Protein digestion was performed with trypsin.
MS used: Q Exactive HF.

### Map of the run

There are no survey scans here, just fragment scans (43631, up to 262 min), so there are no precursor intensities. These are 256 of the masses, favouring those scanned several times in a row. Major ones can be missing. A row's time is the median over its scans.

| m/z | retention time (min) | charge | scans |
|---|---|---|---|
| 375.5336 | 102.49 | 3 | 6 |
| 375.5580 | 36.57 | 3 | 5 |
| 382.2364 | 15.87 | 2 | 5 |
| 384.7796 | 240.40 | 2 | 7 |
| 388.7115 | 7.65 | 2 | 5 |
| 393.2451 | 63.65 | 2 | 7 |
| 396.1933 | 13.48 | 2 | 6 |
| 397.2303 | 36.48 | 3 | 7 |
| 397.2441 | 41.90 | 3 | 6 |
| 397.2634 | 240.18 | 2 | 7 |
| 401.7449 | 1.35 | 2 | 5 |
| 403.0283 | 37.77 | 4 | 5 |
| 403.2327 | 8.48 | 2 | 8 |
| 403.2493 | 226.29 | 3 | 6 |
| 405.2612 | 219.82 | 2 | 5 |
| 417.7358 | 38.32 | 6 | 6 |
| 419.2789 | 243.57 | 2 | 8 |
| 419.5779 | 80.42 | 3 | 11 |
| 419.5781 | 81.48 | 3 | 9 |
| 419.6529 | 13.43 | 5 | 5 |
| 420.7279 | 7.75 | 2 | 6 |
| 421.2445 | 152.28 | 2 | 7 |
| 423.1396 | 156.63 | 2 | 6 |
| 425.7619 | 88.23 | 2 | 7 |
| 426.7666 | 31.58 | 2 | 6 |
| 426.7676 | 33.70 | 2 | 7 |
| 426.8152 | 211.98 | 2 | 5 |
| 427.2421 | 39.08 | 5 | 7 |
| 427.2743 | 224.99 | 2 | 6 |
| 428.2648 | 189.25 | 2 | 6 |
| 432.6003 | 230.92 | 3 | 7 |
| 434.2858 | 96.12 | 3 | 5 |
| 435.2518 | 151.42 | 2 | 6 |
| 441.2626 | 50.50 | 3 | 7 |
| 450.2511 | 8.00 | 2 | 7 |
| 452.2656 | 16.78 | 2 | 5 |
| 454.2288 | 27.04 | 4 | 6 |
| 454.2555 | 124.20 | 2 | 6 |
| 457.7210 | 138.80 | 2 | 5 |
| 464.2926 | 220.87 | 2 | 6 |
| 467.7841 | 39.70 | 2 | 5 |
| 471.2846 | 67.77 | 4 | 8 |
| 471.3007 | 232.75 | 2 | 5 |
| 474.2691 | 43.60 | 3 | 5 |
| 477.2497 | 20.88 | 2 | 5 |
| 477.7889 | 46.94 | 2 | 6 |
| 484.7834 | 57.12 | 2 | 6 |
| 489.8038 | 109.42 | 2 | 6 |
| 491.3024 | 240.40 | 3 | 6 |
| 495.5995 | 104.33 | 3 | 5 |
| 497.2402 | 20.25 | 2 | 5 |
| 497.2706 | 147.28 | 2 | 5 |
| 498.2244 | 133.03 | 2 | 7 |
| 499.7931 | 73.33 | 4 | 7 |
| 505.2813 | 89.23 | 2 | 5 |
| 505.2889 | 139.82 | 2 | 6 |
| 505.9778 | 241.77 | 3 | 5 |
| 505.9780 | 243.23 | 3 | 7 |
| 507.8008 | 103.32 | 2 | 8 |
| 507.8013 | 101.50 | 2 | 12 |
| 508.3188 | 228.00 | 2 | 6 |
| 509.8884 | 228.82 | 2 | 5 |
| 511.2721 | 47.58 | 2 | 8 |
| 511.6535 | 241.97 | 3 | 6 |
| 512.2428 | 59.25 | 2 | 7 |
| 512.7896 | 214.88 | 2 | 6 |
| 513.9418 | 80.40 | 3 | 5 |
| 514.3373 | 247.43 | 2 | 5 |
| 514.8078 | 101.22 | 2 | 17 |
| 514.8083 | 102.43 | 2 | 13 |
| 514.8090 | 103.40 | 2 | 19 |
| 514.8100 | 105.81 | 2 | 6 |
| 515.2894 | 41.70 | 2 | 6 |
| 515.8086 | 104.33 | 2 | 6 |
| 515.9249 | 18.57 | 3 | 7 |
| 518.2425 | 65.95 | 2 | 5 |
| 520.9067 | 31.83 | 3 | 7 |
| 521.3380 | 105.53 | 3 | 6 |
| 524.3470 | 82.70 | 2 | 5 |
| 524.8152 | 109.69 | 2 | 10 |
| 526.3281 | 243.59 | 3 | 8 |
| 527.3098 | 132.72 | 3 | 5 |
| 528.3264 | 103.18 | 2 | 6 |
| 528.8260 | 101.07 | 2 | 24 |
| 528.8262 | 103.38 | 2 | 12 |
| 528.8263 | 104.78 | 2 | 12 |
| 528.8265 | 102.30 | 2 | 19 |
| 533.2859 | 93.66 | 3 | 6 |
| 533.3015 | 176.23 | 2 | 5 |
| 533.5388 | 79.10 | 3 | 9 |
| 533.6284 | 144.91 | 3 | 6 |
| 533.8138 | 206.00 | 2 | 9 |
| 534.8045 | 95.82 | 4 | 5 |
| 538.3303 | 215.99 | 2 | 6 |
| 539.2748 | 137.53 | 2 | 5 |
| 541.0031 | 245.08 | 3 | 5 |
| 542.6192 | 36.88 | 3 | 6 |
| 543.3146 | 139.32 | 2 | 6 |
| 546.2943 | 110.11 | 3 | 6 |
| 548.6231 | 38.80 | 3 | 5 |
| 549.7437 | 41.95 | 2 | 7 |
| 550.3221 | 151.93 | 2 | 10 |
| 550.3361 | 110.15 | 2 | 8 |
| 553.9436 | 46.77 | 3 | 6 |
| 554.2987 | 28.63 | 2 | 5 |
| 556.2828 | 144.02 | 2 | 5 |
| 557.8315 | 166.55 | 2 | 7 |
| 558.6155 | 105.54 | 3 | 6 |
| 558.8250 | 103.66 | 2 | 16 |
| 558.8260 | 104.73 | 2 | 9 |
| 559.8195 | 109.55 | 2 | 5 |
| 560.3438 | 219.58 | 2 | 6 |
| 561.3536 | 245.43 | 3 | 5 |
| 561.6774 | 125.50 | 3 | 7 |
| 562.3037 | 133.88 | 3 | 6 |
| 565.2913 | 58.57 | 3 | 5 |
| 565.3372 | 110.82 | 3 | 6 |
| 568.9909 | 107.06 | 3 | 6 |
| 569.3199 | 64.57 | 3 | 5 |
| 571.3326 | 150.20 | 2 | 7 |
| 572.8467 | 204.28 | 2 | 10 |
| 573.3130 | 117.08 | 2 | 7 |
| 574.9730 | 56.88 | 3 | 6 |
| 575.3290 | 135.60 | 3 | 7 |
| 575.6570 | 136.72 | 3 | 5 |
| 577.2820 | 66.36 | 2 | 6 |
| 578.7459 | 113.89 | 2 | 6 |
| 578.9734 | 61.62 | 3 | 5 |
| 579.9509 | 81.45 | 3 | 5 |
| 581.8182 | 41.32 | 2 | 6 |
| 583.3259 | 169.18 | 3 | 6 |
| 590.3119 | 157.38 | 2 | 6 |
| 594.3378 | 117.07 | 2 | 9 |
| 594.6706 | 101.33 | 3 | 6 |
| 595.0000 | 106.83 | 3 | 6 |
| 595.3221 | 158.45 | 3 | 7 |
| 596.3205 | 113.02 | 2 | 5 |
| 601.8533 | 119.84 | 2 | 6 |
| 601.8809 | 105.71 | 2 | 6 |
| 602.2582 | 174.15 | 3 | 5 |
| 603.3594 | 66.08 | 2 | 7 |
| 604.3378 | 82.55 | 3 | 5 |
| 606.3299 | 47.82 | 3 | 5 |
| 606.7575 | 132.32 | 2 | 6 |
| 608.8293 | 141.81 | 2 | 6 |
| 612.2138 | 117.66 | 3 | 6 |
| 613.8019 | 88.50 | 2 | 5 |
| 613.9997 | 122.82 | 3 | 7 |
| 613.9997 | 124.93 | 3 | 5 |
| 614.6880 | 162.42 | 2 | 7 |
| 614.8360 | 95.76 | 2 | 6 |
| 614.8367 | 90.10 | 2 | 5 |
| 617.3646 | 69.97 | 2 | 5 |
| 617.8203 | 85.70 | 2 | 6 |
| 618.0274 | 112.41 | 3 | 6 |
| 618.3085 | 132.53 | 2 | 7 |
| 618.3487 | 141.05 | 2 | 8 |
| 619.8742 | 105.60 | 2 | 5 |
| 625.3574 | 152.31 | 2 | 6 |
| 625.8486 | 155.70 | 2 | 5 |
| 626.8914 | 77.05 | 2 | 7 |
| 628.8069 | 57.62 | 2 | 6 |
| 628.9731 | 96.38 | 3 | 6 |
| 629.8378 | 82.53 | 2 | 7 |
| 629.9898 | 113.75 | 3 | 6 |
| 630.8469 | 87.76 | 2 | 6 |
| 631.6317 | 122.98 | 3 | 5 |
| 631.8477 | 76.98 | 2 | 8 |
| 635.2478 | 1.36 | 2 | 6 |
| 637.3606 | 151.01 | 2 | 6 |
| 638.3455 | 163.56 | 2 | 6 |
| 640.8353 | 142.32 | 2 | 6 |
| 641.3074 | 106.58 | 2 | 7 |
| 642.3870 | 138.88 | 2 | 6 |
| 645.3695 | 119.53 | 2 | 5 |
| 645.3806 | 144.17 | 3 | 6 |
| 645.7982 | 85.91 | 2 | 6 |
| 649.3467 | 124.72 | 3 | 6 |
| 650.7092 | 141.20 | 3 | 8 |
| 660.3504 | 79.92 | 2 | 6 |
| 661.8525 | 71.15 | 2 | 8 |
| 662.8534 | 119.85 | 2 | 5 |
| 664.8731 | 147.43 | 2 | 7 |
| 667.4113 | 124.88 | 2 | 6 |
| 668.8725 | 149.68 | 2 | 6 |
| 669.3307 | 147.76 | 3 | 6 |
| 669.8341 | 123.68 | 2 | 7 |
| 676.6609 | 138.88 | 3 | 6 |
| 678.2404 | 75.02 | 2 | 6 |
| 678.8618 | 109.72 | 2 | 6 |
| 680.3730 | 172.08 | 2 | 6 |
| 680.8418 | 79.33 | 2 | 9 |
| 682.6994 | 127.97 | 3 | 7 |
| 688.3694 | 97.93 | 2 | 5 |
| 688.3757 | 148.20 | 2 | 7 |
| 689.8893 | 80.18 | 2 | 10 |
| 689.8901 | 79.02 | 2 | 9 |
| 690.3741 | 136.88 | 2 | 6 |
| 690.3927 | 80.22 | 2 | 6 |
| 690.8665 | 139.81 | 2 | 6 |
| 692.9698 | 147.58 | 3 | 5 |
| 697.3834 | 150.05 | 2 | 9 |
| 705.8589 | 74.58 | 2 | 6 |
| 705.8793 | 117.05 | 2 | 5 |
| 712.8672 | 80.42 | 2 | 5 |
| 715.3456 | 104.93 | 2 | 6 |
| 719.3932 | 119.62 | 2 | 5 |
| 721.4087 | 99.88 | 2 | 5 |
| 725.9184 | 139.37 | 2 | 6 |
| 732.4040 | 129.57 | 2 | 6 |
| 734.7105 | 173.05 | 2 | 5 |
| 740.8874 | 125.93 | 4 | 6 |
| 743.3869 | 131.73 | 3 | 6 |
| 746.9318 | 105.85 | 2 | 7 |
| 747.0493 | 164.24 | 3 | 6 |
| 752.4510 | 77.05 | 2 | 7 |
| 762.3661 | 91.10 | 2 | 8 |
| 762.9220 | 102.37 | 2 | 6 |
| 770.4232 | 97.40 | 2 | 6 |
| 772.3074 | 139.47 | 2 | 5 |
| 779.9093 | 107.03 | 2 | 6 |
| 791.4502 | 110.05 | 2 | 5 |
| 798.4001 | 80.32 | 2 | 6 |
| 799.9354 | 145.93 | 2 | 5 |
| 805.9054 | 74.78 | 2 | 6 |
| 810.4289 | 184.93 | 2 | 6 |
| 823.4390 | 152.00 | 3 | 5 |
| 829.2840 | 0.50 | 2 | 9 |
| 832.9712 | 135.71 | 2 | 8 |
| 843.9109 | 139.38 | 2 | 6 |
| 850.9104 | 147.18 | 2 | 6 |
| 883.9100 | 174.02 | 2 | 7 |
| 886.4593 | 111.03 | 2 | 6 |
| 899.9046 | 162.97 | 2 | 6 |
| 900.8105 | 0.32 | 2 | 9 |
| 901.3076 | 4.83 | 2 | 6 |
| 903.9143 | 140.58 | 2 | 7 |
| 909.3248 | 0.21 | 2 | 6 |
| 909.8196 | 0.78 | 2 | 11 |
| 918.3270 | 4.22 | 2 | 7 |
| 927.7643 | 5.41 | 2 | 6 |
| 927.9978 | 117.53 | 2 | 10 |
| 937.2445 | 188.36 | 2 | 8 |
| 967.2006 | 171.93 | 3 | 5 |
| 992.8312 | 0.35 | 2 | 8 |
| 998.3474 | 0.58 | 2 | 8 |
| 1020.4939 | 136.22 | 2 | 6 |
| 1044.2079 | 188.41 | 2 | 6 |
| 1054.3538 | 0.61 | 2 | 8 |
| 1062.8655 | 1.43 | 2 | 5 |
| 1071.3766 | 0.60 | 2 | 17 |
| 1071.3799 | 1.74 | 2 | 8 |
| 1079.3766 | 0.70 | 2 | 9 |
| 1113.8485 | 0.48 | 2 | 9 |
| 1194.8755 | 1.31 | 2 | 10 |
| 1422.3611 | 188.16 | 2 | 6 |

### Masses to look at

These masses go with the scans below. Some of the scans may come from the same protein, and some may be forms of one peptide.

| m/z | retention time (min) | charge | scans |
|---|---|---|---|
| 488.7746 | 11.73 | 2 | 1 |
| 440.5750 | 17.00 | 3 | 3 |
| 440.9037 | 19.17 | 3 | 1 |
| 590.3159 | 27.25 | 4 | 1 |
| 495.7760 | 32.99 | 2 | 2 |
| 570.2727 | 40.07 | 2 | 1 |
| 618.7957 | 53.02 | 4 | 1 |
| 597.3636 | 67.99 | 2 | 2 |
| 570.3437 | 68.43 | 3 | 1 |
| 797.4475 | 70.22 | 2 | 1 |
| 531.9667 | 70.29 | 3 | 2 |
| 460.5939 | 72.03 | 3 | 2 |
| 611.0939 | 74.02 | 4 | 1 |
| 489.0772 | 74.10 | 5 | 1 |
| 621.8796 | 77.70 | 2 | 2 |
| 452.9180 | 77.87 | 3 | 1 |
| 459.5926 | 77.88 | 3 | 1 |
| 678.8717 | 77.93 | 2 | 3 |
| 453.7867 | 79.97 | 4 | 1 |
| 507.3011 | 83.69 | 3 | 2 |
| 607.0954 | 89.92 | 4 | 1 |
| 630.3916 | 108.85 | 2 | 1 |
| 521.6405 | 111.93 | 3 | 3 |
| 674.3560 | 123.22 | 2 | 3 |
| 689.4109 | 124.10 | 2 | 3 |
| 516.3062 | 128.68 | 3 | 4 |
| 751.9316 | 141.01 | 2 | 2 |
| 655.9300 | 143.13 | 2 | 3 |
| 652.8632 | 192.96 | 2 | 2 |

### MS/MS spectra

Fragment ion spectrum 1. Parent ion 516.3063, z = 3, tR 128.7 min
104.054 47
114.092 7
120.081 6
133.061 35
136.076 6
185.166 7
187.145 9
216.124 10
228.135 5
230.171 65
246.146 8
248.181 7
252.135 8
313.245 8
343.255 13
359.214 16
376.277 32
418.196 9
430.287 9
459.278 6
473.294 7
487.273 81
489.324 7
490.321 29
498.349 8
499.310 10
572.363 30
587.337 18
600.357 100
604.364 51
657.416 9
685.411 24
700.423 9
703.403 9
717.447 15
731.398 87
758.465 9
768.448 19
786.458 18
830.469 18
Peak labels: 376.277 y1 | 490.321 y2 | 604.364 y3 | 717.447 y4 | 359.214 b1 | 487.273 b2 | 600.357 b3 | 731.398 b4 | 830.469 b5 | 473.294 y2-NH3 | 587.337 y3-NH3 | 700.423 y4-NH3 | 459.278 a2 | 572.363 a3 | 703.403 a4 | 228.135 internal-LN | 104.054 imm M | 230.171 cleaved tag
Interpretation: (tmt)-EQIMVLNNK(tmt) (prob. 0.99)

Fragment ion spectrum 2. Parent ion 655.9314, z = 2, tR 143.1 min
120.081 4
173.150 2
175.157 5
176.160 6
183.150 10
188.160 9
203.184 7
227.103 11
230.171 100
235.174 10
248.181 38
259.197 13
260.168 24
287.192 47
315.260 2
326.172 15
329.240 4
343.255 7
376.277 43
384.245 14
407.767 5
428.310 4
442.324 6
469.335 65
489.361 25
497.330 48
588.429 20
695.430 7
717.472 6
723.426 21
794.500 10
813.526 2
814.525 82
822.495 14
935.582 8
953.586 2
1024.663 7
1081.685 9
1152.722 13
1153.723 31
Peak labels: 376.277 y1 | 489.361 y2 | 588.429 y3 | 717.472 y4 | 814.525 y5 | 407.767 y5^2+ | 1024.663 y7 | 287.192 b1 | 384.245 b2 | 497.330 b3 | 723.426 b5 | 822.495 b6 | 935.582 b7 | 259.197 a1 | 469.335 a3 | 695.430 a5 | 794.500 a6 | 227.103 internal-PE | 326.172 internal-PEV | 230.171 cleaved tag
Interpretation: (tmt)-GPIPEVLK(tmt) (prob. 0.99)

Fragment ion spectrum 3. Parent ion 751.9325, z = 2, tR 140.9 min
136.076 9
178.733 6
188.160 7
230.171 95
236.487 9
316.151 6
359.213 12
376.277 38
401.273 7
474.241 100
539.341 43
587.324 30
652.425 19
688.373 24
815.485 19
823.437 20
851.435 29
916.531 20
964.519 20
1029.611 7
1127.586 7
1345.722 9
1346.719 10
Peak labels: 376.277 y1 | 539.341 y2 | 652.425 y3 | 815.485 y4 | 916.531 y5 | 1029.611 y6 | 359.213 b1 | 474.241 b2 | 587.324 b3 | 688.373 b4 | 851.435 b5 | 964.519 b6 | 1127.586 b7 | 823.437 a5 | 136.076 imm Y | 230.171 cleaved tag
Interpretation: (tmt)-EDITYLYK(tmt) (prob. 0.99)

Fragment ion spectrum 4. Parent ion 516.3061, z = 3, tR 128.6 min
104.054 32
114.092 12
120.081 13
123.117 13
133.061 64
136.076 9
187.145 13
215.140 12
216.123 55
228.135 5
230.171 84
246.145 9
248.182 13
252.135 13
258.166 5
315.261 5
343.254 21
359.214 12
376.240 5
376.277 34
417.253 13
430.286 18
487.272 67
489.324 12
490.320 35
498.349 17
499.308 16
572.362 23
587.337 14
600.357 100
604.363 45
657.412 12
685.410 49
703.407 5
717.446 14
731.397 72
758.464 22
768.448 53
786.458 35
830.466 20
Same precursor as scan 1 and at about the same time. Shared peaks include that scan's b2, b3, b4, b5, y1, y2, y3 and y4.
Peak labels: 376.277 y1 | 490.320 y2 | 604.363 y3 | 717.446 y4 | 359.214 b1 | 487.272 b2 | 600.357 b3 | 731.397 b4 | 830.466 b5 | 587.337 y3-NH3 | 572.362 a3 | 703.407 a4 | 228.135 internal-LN | 104.054 imm M | 230.171 cleaved tag
Interpretation: (tmt)-EQIMVLNNK(tmt) (prob. 0.99)

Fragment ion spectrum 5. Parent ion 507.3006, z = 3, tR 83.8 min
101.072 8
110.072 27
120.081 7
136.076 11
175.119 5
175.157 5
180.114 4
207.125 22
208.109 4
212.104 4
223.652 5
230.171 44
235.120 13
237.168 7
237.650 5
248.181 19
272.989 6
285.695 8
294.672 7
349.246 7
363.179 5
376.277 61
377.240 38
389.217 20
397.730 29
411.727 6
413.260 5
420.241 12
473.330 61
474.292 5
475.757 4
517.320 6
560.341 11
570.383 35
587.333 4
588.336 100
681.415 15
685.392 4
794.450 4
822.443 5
Peak labels: 376.277 y1 | 473.330 y2 | 237.168 y2^2+ | 570.383 y3 | 285.695 y3^2+ | 377.240 b1 | 474.292 b2 | 588.336 b3 | 685.392 b4 | 822.443 b5 | 411.727 b5^2+ | 475.757 b6^2+ | 681.415 y4-NH3 | 349.246 a1 | 560.341 a3 | 794.450 a5 | 207.125 internal-PH-CO | 212.104 internal-PN | 235.120 internal-PH | 363.179 internal-PHQ | 101.072 imm Q | 110.072 imm H | 120.081 imm F | 230.171 cleaved tag
Interpretation: (tmt)-FPNPHQPPK(tmt) (prob. 0.99)

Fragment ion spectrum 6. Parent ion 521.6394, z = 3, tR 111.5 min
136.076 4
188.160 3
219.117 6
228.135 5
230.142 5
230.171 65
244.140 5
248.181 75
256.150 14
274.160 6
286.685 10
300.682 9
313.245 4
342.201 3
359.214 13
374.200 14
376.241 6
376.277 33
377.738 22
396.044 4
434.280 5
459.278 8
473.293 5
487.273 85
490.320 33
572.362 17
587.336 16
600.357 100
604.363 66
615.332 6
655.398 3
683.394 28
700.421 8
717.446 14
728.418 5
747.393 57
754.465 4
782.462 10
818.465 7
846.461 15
Against scan 1, the neutral mass is about 16.00 Da heavier. Recurring here: scan 1's b1, b2, b3, y1, y2, y3 and y4. Moved by the same mass: that scan's b4 to 747.393, b5 to 846.461.
Peak labels: 376.277 y1 | 490.320 y2 | 604.363 y3 | 717.446 y4 | 359.214 b1 | 487.273 b2 | 600.357 b3 | 747.393 b4 | 846.461 b5 | 473.293 y2-NH3 | 587.336 y3-NH3 | 700.421 y4-NH3 | 683.394 b4-CH4SO | 782.462 b5-CH4SO | 459.278 a2 | 572.362 a3 | 818.465 a5 | 228.135 internal-LN | 230.171 cleaved tag
Interpretation: (tmt)-EQIM(ox)VLNNK(tmt) (prob. 0.99)

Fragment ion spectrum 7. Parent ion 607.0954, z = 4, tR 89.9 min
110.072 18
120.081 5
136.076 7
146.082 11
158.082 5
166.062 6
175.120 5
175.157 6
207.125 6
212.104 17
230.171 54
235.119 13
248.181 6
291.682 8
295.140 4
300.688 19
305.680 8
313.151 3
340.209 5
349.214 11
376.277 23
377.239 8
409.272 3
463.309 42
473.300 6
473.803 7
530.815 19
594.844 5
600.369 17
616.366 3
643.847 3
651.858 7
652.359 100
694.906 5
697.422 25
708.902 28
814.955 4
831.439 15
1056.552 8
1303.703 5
Peak labels: 376.277 y1 | 463.309 y2 | 600.369 y3 | 300.688 y3^2+ | 697.422 y4 | 349.214 y4^2+ | 409.272 b3^2+ | 473.300 b4^2+ | 530.815 b5^2+ | 594.844 b6^2+ | 1303.703 b7 | 652.359 b7^2+ | 708.902 b8^2+ | 291.682 y3-H2O^2+ | 340.209 y4-H2O^2+ | 643.847 b7-NH3^2+ | 207.125 internal-PH-CO | 212.104 internal-PN | 235.119 internal-PH | 295.140 internal-PNT-H2O | 313.151 internal-PNT | 110.072 imm H | 230.171 cleaved tag | 473.803 b4^2+ 13C
Interpretation: (tmt)-MK(tmt)VQDQDLPNTPHSK(tmt) (prob. 0.99)

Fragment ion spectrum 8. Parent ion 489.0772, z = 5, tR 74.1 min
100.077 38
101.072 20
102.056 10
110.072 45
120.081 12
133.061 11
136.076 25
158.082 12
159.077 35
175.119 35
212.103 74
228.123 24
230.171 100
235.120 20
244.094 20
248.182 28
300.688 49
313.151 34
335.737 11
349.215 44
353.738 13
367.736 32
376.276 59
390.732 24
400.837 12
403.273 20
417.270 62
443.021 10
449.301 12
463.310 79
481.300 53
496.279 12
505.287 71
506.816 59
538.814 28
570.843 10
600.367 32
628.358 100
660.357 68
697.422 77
Relative to scan 7, this peptide measures about 16.00 Da heavier. Recurring here: scan 7's y1, y2, y3, y3^2+, y4 and y4^2+. Moved by the same mass, divided by the ion's charge: scan 7's b3^2+ to 417.270, b4^2+ to 481.300, b5^2+ to 538.814, b7^2+ to 660.357.
Peak labels: 376.276 y1 | 463.310 y2 | 600.367 y3 | 300.688 y3^2+ | 697.422 y4 | 349.215 y4^2+ | 505.287 y7^2+ | 367.736 b2^2+ | 417.270 b3^2+ | 481.300 b4^2+ | 538.814 b5^2+ | 660.357 b7^2+ | 390.732 y5-H2O^2+ | 496.279 y7-H2O^2+ | 212.103 internal-PN | 235.120 internal-PH | 244.094 internal-QD | 313.151 internal-PNT | 101.072 imm Q | 110.072 imm H | 230.171 cleaved tag
Interpretation: (tmt)-M(ox)K(tmt)VQDQDLPNTPHSK(tmt) (prob. 0.99)

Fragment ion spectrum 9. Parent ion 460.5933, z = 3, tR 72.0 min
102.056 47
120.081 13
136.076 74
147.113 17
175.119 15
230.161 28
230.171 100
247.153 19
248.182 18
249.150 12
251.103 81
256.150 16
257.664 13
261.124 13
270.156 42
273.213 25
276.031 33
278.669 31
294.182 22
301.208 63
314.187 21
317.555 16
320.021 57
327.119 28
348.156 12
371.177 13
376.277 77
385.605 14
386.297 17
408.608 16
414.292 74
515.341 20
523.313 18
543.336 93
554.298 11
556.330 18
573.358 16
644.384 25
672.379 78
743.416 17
Peak labels: 376.277 y1 | 523.313 y2 | 301.208 b1 | 414.292 b2 | 543.336 b3 | 672.379 b4 | 743.416 b5 | 573.358 y3-CH4SO | 273.213 a1 | 386.297 a2 | 515.341 a3 | 644.384 a4 | 102.056 imm E | 230.171 cleaved tag
Interpretation: (tmt)-ALEEANM(ox)K(tmt) (prob. 0.99)

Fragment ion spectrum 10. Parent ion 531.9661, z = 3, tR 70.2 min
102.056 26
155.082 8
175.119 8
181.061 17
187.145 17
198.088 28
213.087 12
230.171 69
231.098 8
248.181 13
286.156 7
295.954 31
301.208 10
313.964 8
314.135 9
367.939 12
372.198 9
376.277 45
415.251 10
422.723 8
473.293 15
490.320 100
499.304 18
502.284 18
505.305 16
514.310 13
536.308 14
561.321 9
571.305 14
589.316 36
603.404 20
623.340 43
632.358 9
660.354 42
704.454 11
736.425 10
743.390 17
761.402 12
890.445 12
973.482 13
Peak labels: 376.277 y1 | 490.320 y2 | 603.404 y3 | 704.454 y4 | 301.208 b1 | 415.251 b2 | 502.284 b3 | 589.316 b4 | 660.354 b5 | 761.402 b6 | 890.445 b7 | 473.293 y2-NH3 | 571.305 b4-H2O | 743.390 b6-H2O | 973.482 b8-H2O | 561.321 a4 | 632.358 a5 | 213.087 internal-TE-H2O | 231.098 internal-TE | 102.056 imm E | 230.171 cleaved tag
Interpretation: (tmt)-ANSSATETINK(tmt) (prob. 0.99)

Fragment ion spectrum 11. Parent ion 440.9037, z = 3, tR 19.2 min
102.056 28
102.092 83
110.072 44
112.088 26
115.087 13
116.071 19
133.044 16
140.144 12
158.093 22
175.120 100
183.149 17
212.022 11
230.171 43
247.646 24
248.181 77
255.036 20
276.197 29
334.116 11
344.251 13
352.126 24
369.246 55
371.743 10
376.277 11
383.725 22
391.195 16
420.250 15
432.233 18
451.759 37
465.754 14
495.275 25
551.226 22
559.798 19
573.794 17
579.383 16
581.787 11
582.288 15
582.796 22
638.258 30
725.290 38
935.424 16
Peak labels: 175.120 y1 | 391.195 y3 | 551.226 y4 | 638.258 y5 | 725.290 y6 | 935.424 y8 | 465.754 b6^2+ | 573.794 b8^2+ | 158.093 y1-NH3 | 579.383 b3-NH3 | 112.088 imm R-NH3 | 133.044 imm C(cam) | 230.171 cleaved tag
Interpretation: (tmt)-RPISSC(cam)SQ(deam)R (prob. 0.98)

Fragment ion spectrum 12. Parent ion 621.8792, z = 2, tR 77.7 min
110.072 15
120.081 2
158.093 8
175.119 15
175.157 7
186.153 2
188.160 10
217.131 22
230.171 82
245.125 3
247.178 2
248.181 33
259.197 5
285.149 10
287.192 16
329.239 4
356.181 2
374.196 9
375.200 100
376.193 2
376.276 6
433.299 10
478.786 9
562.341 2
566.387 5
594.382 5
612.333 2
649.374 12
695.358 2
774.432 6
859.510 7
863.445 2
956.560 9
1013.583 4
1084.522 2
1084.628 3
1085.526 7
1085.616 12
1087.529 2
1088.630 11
Peak labels: 376.276 y1 | 433.299 y2 | 562.341 y3 | 649.374 y4 | 859.510 y6 | 956.560 y7 | 478.786 y7^2+ | 287.192 b1 | 594.382 b4 | 259.197 a1 | 566.387 a4 | 230.171 cleaved tag
Interpretation: (tmt)-GPPISEGK(tmt) (prob. 0.99)

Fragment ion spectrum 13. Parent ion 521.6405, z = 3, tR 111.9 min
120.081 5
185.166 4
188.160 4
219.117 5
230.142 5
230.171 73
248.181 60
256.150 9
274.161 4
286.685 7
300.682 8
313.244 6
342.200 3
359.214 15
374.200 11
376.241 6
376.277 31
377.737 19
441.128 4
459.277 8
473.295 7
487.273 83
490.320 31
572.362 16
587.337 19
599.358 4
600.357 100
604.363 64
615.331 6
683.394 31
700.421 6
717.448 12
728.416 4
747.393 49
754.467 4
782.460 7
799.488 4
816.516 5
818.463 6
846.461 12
The same precursor as scan 6 and at about the same time. The peaks in common include that scan's b2, b3, b4, b5, y1, y2, y3 and y4.
Peak labels: 376.277 y1 | 490.320 y2 | 604.363 y3 | 717.448 y4 | 816.516 y5 | 359.214 b1 | 487.273 b2 | 600.357 b3 | 747.393 b4 | 846.461 b5 | 473.295 y2-NH3 | 587.337 y3-NH3 | 700.421 y4-NH3 | 799.488 y5-NH3 | 683.394 b4-CH4SO | 782.460 b5-CH4SO | 459.277 a2 | 572.362 a3 | 818.463 a5 | 230.171 cleaved tag
Interpretation: (tmt)-EQIM(ox)VLNNK(tmt) (prob. 0.99)

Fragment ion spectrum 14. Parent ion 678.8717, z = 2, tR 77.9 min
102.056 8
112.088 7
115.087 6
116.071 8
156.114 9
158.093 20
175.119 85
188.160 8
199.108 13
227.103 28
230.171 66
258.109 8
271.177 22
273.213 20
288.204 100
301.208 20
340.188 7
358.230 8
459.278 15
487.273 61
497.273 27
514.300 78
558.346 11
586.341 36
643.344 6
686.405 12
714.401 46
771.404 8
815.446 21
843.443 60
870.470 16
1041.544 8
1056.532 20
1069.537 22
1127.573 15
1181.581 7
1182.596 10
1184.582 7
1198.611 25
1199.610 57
Peak labels: 175.119 y1 | 288.204 y2 | 514.300 y4 | 643.344 y5 | 771.404 y6 | 870.470 y7 | 1056.532 y9 | 301.208 b1 | 358.230 b2 | 487.273 b3 | 586.341 b4 | 714.401 b5 | 843.443 b6 | 1069.537 b8 | 158.093 y1-NH3 | 271.177 y2-NH3 | 497.273 y4-NH3 | 273.213 a1 | 459.278 a3 | 558.346 a4 | 686.405 a5 | 815.446 a6 | 1041.544 a8 | 199.108 internal-EP-CO | 227.103 internal-EP | 258.109 internal-QE | 340.188 internal-PEL | 102.056 imm E | 112.088 imm R-NH3 | 230.171 cleaved tag
Interpretation: (tmt)-AGEVQEPELR (prob. 0.99)

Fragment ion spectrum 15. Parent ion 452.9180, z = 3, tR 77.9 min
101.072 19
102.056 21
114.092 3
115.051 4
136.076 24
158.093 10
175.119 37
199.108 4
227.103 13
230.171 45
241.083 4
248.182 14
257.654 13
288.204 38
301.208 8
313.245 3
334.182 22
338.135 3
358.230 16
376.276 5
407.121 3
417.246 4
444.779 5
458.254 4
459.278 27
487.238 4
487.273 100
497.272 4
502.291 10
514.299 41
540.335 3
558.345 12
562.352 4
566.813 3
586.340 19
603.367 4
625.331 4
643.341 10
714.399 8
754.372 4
The same neutral mass as scan 14, in a different charge state and at about the same time. Shared peaks include that scan's b2, b3, b4, b5, y1, y2, y4 and y5.
Peak labels: 175.119 y1 | 288.204 y2 | 417.246 y3 | 514.299 y4 | 257.654 y4^2+ | 643.341 y5 | 301.208 b1 | 358.230 b2 | 487.273 b3 | 586.340 b4 | 714.399 b5 | 158.093 y1-NH3 | 497.272 y4-NH3 | 625.331 y5-H2O | 754.372 y6-NH3 | 459.278 a3 | 558.345 a4 | 199.108 internal-EP-CO | 227.103 internal-EP | 101.072 imm Q | 102.056 imm E | 230.171 cleaved tag
Interpretation: (tmt)-AGEVQEPELR (prob. 0.99)

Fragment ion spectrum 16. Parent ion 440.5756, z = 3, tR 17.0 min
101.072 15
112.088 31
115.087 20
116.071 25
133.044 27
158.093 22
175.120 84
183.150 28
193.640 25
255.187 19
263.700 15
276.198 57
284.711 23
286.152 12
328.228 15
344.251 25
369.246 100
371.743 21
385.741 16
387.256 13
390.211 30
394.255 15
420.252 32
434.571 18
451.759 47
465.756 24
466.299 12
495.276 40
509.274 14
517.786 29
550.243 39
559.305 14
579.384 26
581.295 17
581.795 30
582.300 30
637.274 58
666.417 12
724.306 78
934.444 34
Against scan 11, this peptide measures about 0.98 Da lighter. The peaks in common include scan 11's b6^2+ and y1. Shifted by that mass: scan 11's y3 to 390.211, y4 to 550.243, y5 to 637.274, y6 to 724.306, y8 to 934.444.
Peak labels: 175.120 y1 | 390.211 y3 | 550.243 y4 | 637.274 y5 | 724.306 y6 | 934.444 y8 | 193.640 b1^2+ | 385.741 b5^2+ | 465.756 b6^2+ | 509.274 b7^2+ | 158.093 y1-NH3 | 286.152 y2-NH3 | 466.299 b2-NH3 | 579.384 b3-NH3 | 666.417 b4-NH3 | 434.571 p-H2O^3+ | 101.072 imm Q | 112.088 imm R-NH3 | 133.044 imm C(cam)
Interpretation: (tmt)-RPISSC(cam)SQR (prob. 0.99)

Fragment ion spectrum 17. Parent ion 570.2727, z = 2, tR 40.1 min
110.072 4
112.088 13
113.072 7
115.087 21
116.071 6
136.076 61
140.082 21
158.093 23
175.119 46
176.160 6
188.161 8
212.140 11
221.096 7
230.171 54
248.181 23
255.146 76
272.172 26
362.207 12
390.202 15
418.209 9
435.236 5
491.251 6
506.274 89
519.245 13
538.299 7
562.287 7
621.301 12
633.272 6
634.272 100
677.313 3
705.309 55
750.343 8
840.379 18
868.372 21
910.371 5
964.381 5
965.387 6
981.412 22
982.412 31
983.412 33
Peak labels: 175.119 y1 | 272.172 y2 | 435.236 y3 | 506.274 y4 | 621.301 y5 | 750.343 y6 | 390.202 b1 | 519.245 b2 | 634.272 b3 | 705.309 b4 | 868.372 b5 | 158.093 y1-NH3 | 255.146 y2-NH3 | 418.209 y3-NH3 | 362.207 a1 | 491.251 a2 | 677.313 a4 | 840.379 a5 | 112.088 imm R-NH3 | 136.076 imm Y | 230.171 cleaved tag
Interpretation: (tmt)-C(cam)EDAYPR (prob. 0.99)

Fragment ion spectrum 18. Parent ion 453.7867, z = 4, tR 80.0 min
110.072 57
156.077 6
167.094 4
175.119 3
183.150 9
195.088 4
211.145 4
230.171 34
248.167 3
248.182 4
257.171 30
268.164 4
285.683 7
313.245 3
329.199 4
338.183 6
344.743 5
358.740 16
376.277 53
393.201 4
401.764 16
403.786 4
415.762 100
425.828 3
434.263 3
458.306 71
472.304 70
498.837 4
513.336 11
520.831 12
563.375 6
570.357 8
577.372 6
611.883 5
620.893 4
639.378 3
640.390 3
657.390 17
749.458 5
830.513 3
Peak labels: 376.277 y1 | 513.336 y2 | 257.171 y2^2+ | 570.357 y3 | 285.683 y3^2+ | 657.390 y4 | 329.199 y4^2+ | 434.263 y6^2+ | 358.740 b2^2+ | 830.513 b3 | 415.762 b3^2+ | 472.304 b4^2+ | 520.831 b5^2+ | 577.372 b6^2+ | 620.893 b7^2+ | 639.378 y4-H2O | 611.883 b7-H2O^2+ | 640.390 b8-H2O^2+ | 167.094 internal-GH-CO | 183.150 internal-LP-CO | 195.088 internal-GH | 211.145 internal-LP | 110.072 imm H | 230.171 cleaved tag
Interpretation: (tmt)-K(tmt)ENLPISGHK(tmt) selected as M+2 (prob. 0.99)

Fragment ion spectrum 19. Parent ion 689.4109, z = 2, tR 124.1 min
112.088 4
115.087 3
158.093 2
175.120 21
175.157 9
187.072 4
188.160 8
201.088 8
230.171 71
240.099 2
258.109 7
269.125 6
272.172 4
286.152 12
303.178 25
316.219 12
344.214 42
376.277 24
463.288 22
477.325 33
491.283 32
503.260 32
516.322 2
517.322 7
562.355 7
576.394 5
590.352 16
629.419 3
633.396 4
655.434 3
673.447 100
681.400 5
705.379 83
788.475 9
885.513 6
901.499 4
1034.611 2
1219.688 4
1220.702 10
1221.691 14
Peak labels: 376.277 y1 | 477.325 y2 | 576.394 y3 | 673.447 y4 | 788.475 y5 | 1034.611 y7 | 344.214 b1 | 491.283 b2 | 590.352 b3 | 705.379 b4 | 901.499 b6 | 655.434 y4-H2O | 316.219 a1 | 463.288 a2 | 562.355 a3 | 230.171 cleaved tag
Interpretation: (tmt)-NFVDPVTK(tmt) (prob. 0.99)

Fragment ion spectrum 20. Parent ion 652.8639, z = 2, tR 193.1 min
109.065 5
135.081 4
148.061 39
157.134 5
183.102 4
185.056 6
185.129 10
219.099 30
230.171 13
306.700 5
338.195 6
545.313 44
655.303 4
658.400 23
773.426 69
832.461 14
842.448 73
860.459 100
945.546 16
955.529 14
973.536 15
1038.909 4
Peak labels: 148.061 y1 | 219.099 y2 | 545.313 b3 | 658.400 b4 | 773.426 b5 | 860.459 b6 | 973.536 b7 | 842.448 b6-H2O | 955.529 b7-H2O | 832.461 a6 | 945.546 a7 | 157.134 internal-IA-CO | 185.129 internal-IA | 230.171 cleaved tag
Interpretation: (tmt)-SLDLDSIIAE (prob. 0.99)

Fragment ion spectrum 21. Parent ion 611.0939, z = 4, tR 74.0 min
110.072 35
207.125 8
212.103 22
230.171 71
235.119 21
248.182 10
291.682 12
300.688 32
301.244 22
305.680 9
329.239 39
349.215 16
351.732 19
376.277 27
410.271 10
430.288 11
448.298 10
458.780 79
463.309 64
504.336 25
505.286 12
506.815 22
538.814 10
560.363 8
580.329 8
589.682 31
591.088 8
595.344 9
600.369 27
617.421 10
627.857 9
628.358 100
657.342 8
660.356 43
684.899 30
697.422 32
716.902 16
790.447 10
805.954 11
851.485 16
The same neutral mass as scan 8, in a different charge state and at about the same time. Shared peaks include scan 8's b7^2+, y1, y2, y3, y3^2+, y4, y4^2+ and y7^2+.
Peak labels: 376.277 y1 | 463.309 y2 | 600.369 y3 | 300.688 y3^2+ | 697.422 y4 | 349.215 y4^2+ | 505.286 y7^2+ | 538.814 b5^2+ | 660.356 b7^2+ | 716.902 b8^2+ | 291.682 y3-H2O^2+ | 110.072 imm H | 230.171 cleaved tag
Interpretation: (tmt)-M(ox)K(tmt)VQDQDLPNTPHSK(tmt) (prob. 0.99)

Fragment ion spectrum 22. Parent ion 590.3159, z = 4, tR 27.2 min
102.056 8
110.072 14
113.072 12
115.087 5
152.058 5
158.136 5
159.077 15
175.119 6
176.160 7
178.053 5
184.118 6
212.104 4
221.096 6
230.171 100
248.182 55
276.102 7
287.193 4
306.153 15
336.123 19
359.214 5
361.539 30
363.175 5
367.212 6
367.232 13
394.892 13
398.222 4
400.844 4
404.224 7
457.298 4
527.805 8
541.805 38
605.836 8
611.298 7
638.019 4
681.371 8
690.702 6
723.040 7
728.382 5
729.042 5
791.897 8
Peak labels: 175.119 y1 | 367.232 b1 | 184.118 b1^2+ | 611.298 b3 | 306.153 b3^2+ | 363.175 b4^2+ | 541.805 b5^2+ | 361.539 b5^3+ | 605.836 b6^2+ | 404.224 b6^3+ | 791.897 b9^2+ | 728.382 b12^3+ | 102.056 imm E | 110.072 imm H | 230.171 cleaved tag
Interpretation: (tmt)-HEDNK(tmt)QEENK(tmt)ENR selected as M+1 (prob. 0.75); (tmt)-HEDNK(tmt)QEENK(tmt)EN(deam)R (prob. 0.15)
A deamidated peptide is hard to tell from a heavier isotope of the unmodified one.

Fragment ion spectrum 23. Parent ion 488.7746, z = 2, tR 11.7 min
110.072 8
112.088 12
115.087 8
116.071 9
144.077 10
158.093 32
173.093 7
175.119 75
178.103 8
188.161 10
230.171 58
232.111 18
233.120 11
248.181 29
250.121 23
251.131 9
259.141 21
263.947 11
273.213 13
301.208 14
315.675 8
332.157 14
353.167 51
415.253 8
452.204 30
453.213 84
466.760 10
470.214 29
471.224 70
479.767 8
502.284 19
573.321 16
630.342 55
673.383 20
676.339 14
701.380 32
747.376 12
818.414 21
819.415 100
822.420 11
Peak labels: 175.119 y1 | 676.339 y7 | 301.208 b1 | 415.253 b2 | 502.284 b3 | 573.321 b4 | 630.342 b5 | 701.380 b6 | 158.093 y1-NH3 | 259.141 y2-NH3 | 273.213 a1 | 673.383 a6 | 479.767 p-H2O^2+ | 112.088 imm R-NH3 | 230.171 cleaved tag
Interpretation: (tmt)-ANSAGATR (prob. 0.99)

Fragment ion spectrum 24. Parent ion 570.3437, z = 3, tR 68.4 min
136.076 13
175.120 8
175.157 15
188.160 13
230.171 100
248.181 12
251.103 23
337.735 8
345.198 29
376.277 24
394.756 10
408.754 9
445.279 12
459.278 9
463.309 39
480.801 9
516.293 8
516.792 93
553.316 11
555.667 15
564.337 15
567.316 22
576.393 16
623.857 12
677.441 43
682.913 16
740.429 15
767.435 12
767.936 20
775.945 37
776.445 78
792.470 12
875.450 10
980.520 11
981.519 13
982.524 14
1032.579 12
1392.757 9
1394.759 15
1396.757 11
Peak labels: 376.277 y1 | 463.309 y2 | 576.393 y3 | 677.441 y4 | 792.470 y5 | 682.913 y8^2+ | 345.198 b1 | 408.754 b3^2+ | 459.278 b4^2+ | 1032.579 b5 | 516.792 b5^2+ | 567.316 b6^2+ | 623.857 b7^2+ | 564.337 p-H2O^3+ | 230.171 cleaved tag
Interpretation: (tmt)-DK(tmt)NTDTLSK(tmt) (prob. 0.99)

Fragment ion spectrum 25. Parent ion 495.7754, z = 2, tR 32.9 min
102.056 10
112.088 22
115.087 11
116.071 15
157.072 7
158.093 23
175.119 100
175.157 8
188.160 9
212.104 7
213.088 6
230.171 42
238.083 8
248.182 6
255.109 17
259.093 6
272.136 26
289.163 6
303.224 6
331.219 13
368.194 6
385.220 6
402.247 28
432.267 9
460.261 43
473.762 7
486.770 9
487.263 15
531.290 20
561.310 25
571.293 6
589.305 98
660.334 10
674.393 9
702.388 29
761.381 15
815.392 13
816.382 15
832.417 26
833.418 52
Peak labels: 175.119 y1 | 402.247 y4 | 531.290 y5 | 331.219 b1 | 460.261 b2 | 589.305 b3 | 158.093 y1-NH3 | 385.220 y4-NH3 | 571.293 b3-H2O | 303.224 a1 | 432.267 a2 | 561.310 a3 | 486.770 p-H2O^2+ | 487.263 p-NH3^2+ | 259.093 internal-EE | 102.056 imm E | 112.088 imm R-NH3 | 230.171 cleaved tag
Interpretation: (tmt)-TEEAVGR (prob. 0.75); other (prob. 0.25)

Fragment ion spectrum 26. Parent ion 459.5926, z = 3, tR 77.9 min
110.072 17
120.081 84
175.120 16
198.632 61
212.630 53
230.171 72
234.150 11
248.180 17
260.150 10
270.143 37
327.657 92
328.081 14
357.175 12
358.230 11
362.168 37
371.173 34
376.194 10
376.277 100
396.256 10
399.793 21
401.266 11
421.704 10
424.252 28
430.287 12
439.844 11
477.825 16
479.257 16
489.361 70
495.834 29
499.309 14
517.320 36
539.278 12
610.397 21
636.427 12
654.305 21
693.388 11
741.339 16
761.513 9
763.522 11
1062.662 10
Peak labels: 376.277 y1 | 489.361 y2 | 636.427 y3 | 424.252 b2 | 212.630 b2^2+ | 539.278 b3 | 270.143 b3^2+ | 654.305 b4 | 327.657 b4^2+ | 741.339 b5 | 371.173 b5^2+ | 362.168 b5-H2O^2+ | 396.256 a2 | 110.072 imm H | 120.081 imm F | 230.171 cleaved tag
Interpretation: (tmt)-GHDDSFLK(tmt) (prob. 0.99)

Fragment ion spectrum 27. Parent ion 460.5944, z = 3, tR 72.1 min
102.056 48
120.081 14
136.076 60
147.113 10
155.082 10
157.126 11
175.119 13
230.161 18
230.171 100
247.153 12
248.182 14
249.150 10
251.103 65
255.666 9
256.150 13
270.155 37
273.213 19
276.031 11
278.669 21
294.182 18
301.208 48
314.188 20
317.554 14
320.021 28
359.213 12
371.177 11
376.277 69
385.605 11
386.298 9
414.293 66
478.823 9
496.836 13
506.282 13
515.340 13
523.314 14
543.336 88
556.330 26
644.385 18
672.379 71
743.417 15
Same precursor as scan 9 and at about the same time. Recurring here: scan 9's b1, b2, b3, b4, b5, y1 and y2.
Peak labels: 376.277 y1 | 523.314 y2 | 301.208 b1 | 414.293 b2 | 543.336 b3 | 672.379 b4 | 743.417 b5 | 506.282 y2-NH3 | 273.213 a1 | 386.298 a2 | 515.340 a3 | 644.385 a4 | 102.056 imm E | 230.171 cleaved tag
Interpretation: (tmt)-ALEEANM(ox)K(tmt) (prob. 0.99)

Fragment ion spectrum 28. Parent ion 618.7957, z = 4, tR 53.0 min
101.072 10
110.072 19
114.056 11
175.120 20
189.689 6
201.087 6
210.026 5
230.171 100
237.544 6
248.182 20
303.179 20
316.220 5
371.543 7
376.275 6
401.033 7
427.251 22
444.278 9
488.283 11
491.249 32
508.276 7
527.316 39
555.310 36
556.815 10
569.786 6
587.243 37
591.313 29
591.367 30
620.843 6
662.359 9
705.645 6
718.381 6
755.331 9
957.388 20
Peak labels: 175.120 y1 | 303.179 y2 | 488.283 y5^2+ | 556.815 y6^2+ | 371.543 y6^3+ | 620.843 y7^2+ | 114.056 b1 | 587.243 b5 | 755.331 b7 | 957.388 b9 | 201.087 a2 | 101.072 imm Q | 110.072 imm H | 230.171 cleaved tag
Interpretation: (ac)-ADSRDPASDQM(ox)QHWK(tmt)EQR (prob. 0.99)

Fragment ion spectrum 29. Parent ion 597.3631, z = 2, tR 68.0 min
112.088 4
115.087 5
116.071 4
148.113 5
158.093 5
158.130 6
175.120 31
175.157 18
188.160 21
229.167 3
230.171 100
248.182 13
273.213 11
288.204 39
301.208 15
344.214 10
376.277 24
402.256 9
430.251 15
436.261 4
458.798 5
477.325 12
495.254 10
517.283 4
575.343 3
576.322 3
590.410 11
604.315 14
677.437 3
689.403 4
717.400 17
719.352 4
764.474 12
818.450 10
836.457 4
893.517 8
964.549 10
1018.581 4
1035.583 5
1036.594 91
Peak labels: 376.277 y1 | 477.325 y2 | 590.410 y3 | 677.437 y4 | 764.474 y5 | 893.517 y6 | 301.208 b1 | 430.251 b2 | 517.283 b3 | 604.315 b4 | 717.400 b5 | 818.450 b6 | 273.213 a1 | 402.256 a2 | 576.322 a4 | 689.403 a5 | 230.171 cleaved tag
Interpretation: (tmt)-AESSLTK(tmt) (prob. 0.99)

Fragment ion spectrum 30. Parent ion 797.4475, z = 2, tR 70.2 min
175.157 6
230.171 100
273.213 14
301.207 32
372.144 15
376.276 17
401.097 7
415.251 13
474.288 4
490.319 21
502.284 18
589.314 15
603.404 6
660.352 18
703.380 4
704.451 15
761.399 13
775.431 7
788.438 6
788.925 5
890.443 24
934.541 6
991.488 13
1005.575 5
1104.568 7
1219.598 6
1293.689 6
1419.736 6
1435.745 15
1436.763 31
The same neutral mass as scan 10, in a different charge state and at about the same time. Shared peaks include that scan's b4, b5, b6, b7, y1, y2, y3 and y4.
Peak labels: 376.276 y1 | 490.319 y2 | 603.404 y3 | 704.451 y4 | 934.541 y6 | 1005.575 y7 | 1293.689 y10 | 301.207 b1 | 415.251 b2 | 502.284 b3 | 589.314 b4 | 660.352 b5 | 761.399 b6 | 890.443 b7 | 991.488 b8 | 1104.568 b9 | 273.213 a1 | 474.288 a3 | 788.438 p-H2O^2+ | 230.171 cleaved tag
Interpretation: (tmt)-ANSSATETINK(tmt) (prob. 0.99)

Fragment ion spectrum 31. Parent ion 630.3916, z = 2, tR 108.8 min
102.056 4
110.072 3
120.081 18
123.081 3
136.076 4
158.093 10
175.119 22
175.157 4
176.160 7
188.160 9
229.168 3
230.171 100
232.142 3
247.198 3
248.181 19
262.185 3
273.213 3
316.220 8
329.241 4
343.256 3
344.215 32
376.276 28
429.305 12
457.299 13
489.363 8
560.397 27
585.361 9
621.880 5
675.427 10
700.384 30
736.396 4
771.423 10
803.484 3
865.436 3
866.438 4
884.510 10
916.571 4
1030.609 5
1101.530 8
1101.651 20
Peak labels: 376.276 y1 | 489.363 y2 | 560.397 y3 | 675.427 y4 | 803.484 y5 | 916.571 y6 | 344.215 b1 | 457.299 b2 | 585.361 b3 | 700.384 b4 | 771.423 b5 | 884.510 b6 | 316.220 a1 | 429.305 a2 | 621.880 p-NH3^2+ | 230.171 cleaved tag
Interpretation: (tmt)-NIQDALK(tmt) (prob. 0.99)

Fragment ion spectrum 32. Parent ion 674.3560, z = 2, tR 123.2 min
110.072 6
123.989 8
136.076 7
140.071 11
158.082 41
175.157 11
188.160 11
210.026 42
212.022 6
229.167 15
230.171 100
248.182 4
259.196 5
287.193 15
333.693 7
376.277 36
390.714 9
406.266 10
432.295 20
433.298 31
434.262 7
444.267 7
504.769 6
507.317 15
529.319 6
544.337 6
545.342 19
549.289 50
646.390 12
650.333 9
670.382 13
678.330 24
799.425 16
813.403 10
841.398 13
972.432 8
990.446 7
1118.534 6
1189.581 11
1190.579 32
Peak labels: 376.277 y1 | 507.317 y2 | 670.382 y3 | 799.425 y4 | 287.193 b1 | 434.262 b2 | 549.289 b3 | 678.330 b4 | 841.398 b5 | 972.432 b6 | 259.196 a1 | 406.266 a2 | 650.333 a4 | 813.403 a5 | 136.076 imm Y | 230.171 cleaved tag
Interpretation: (tmt)-GFDEYMK(tmt) (prob. 0.99)

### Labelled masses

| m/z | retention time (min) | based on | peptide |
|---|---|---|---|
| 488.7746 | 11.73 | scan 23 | (tmt)-ANSAGATR |
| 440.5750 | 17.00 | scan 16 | (tmt)-RPISSC(cam)SQR |
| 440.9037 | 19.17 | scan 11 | (tmt)-RPISSC(cam)SQ(deam)R |
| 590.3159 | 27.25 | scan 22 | (tmt)-HEDNK(tmt)QEENK(tmt)ENR selected as M+1 (uncertain) |
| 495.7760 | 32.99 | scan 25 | (tmt)-TEEAVGR (uncertain) |
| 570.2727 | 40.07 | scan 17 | (tmt)-C(cam)EDAYPR |
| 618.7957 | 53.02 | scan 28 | (ac)-ADSRDPASDQM(ox)QHWK(tmt)EQR |
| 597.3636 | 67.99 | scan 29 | (tmt)-AESSLTK(tmt) |
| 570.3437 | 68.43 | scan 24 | (tmt)-DK(tmt)NTDTLSK(tmt) |
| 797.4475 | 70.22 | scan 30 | (tmt)-ANSSATETINK(tmt) |
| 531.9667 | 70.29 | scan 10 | (tmt)-ANSSATETINK(tmt) |
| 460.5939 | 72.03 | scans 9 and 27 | (tmt)-ALEEANM(ox)K(tmt) |
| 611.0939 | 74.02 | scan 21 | (tmt)-M(ox)K(tmt)VQDQDLPNTPHSK(tmt) |
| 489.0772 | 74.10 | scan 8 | (tmt)-M(ox)K(tmt)VQDQDLPNTPHSK(tmt) |
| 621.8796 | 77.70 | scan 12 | (tmt)-GPPISEGK(tmt) |
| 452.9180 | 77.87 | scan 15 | (tmt)-AGEVQEPELR |
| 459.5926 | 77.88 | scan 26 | (tmt)-GHDDSFLK(tmt) |
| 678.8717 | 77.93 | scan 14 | (tmt)-AGEVQEPELR |
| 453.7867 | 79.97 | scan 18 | (tmt)-K(tmt)ENLPISGHK(tmt) selected as M+2 |
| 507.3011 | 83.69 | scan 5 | (tmt)-FPNPHQPPK(tmt) |
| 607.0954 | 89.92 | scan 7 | (tmt)-MK(tmt)VQDQDLPNTPHSK(tmt) |
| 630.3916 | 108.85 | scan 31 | (tmt)-NIQDALK(tmt) |
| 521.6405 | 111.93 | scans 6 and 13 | (tmt)-EQIM(ox)VLNNK(tmt) |
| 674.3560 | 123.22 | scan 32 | (tmt)-GFDEYMK(tmt) |
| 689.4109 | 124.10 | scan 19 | (tmt)-NFVDPVTK(tmt) |
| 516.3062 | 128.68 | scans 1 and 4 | (tmt)-EQIMVLNNK(tmt) |
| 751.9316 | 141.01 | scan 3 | (tmt)-EDITYLYK(tmt) |
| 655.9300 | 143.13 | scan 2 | (tmt)-GPIPEVLK(tmt) |
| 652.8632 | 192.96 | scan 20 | (tmt)-SLDLDSIIAE |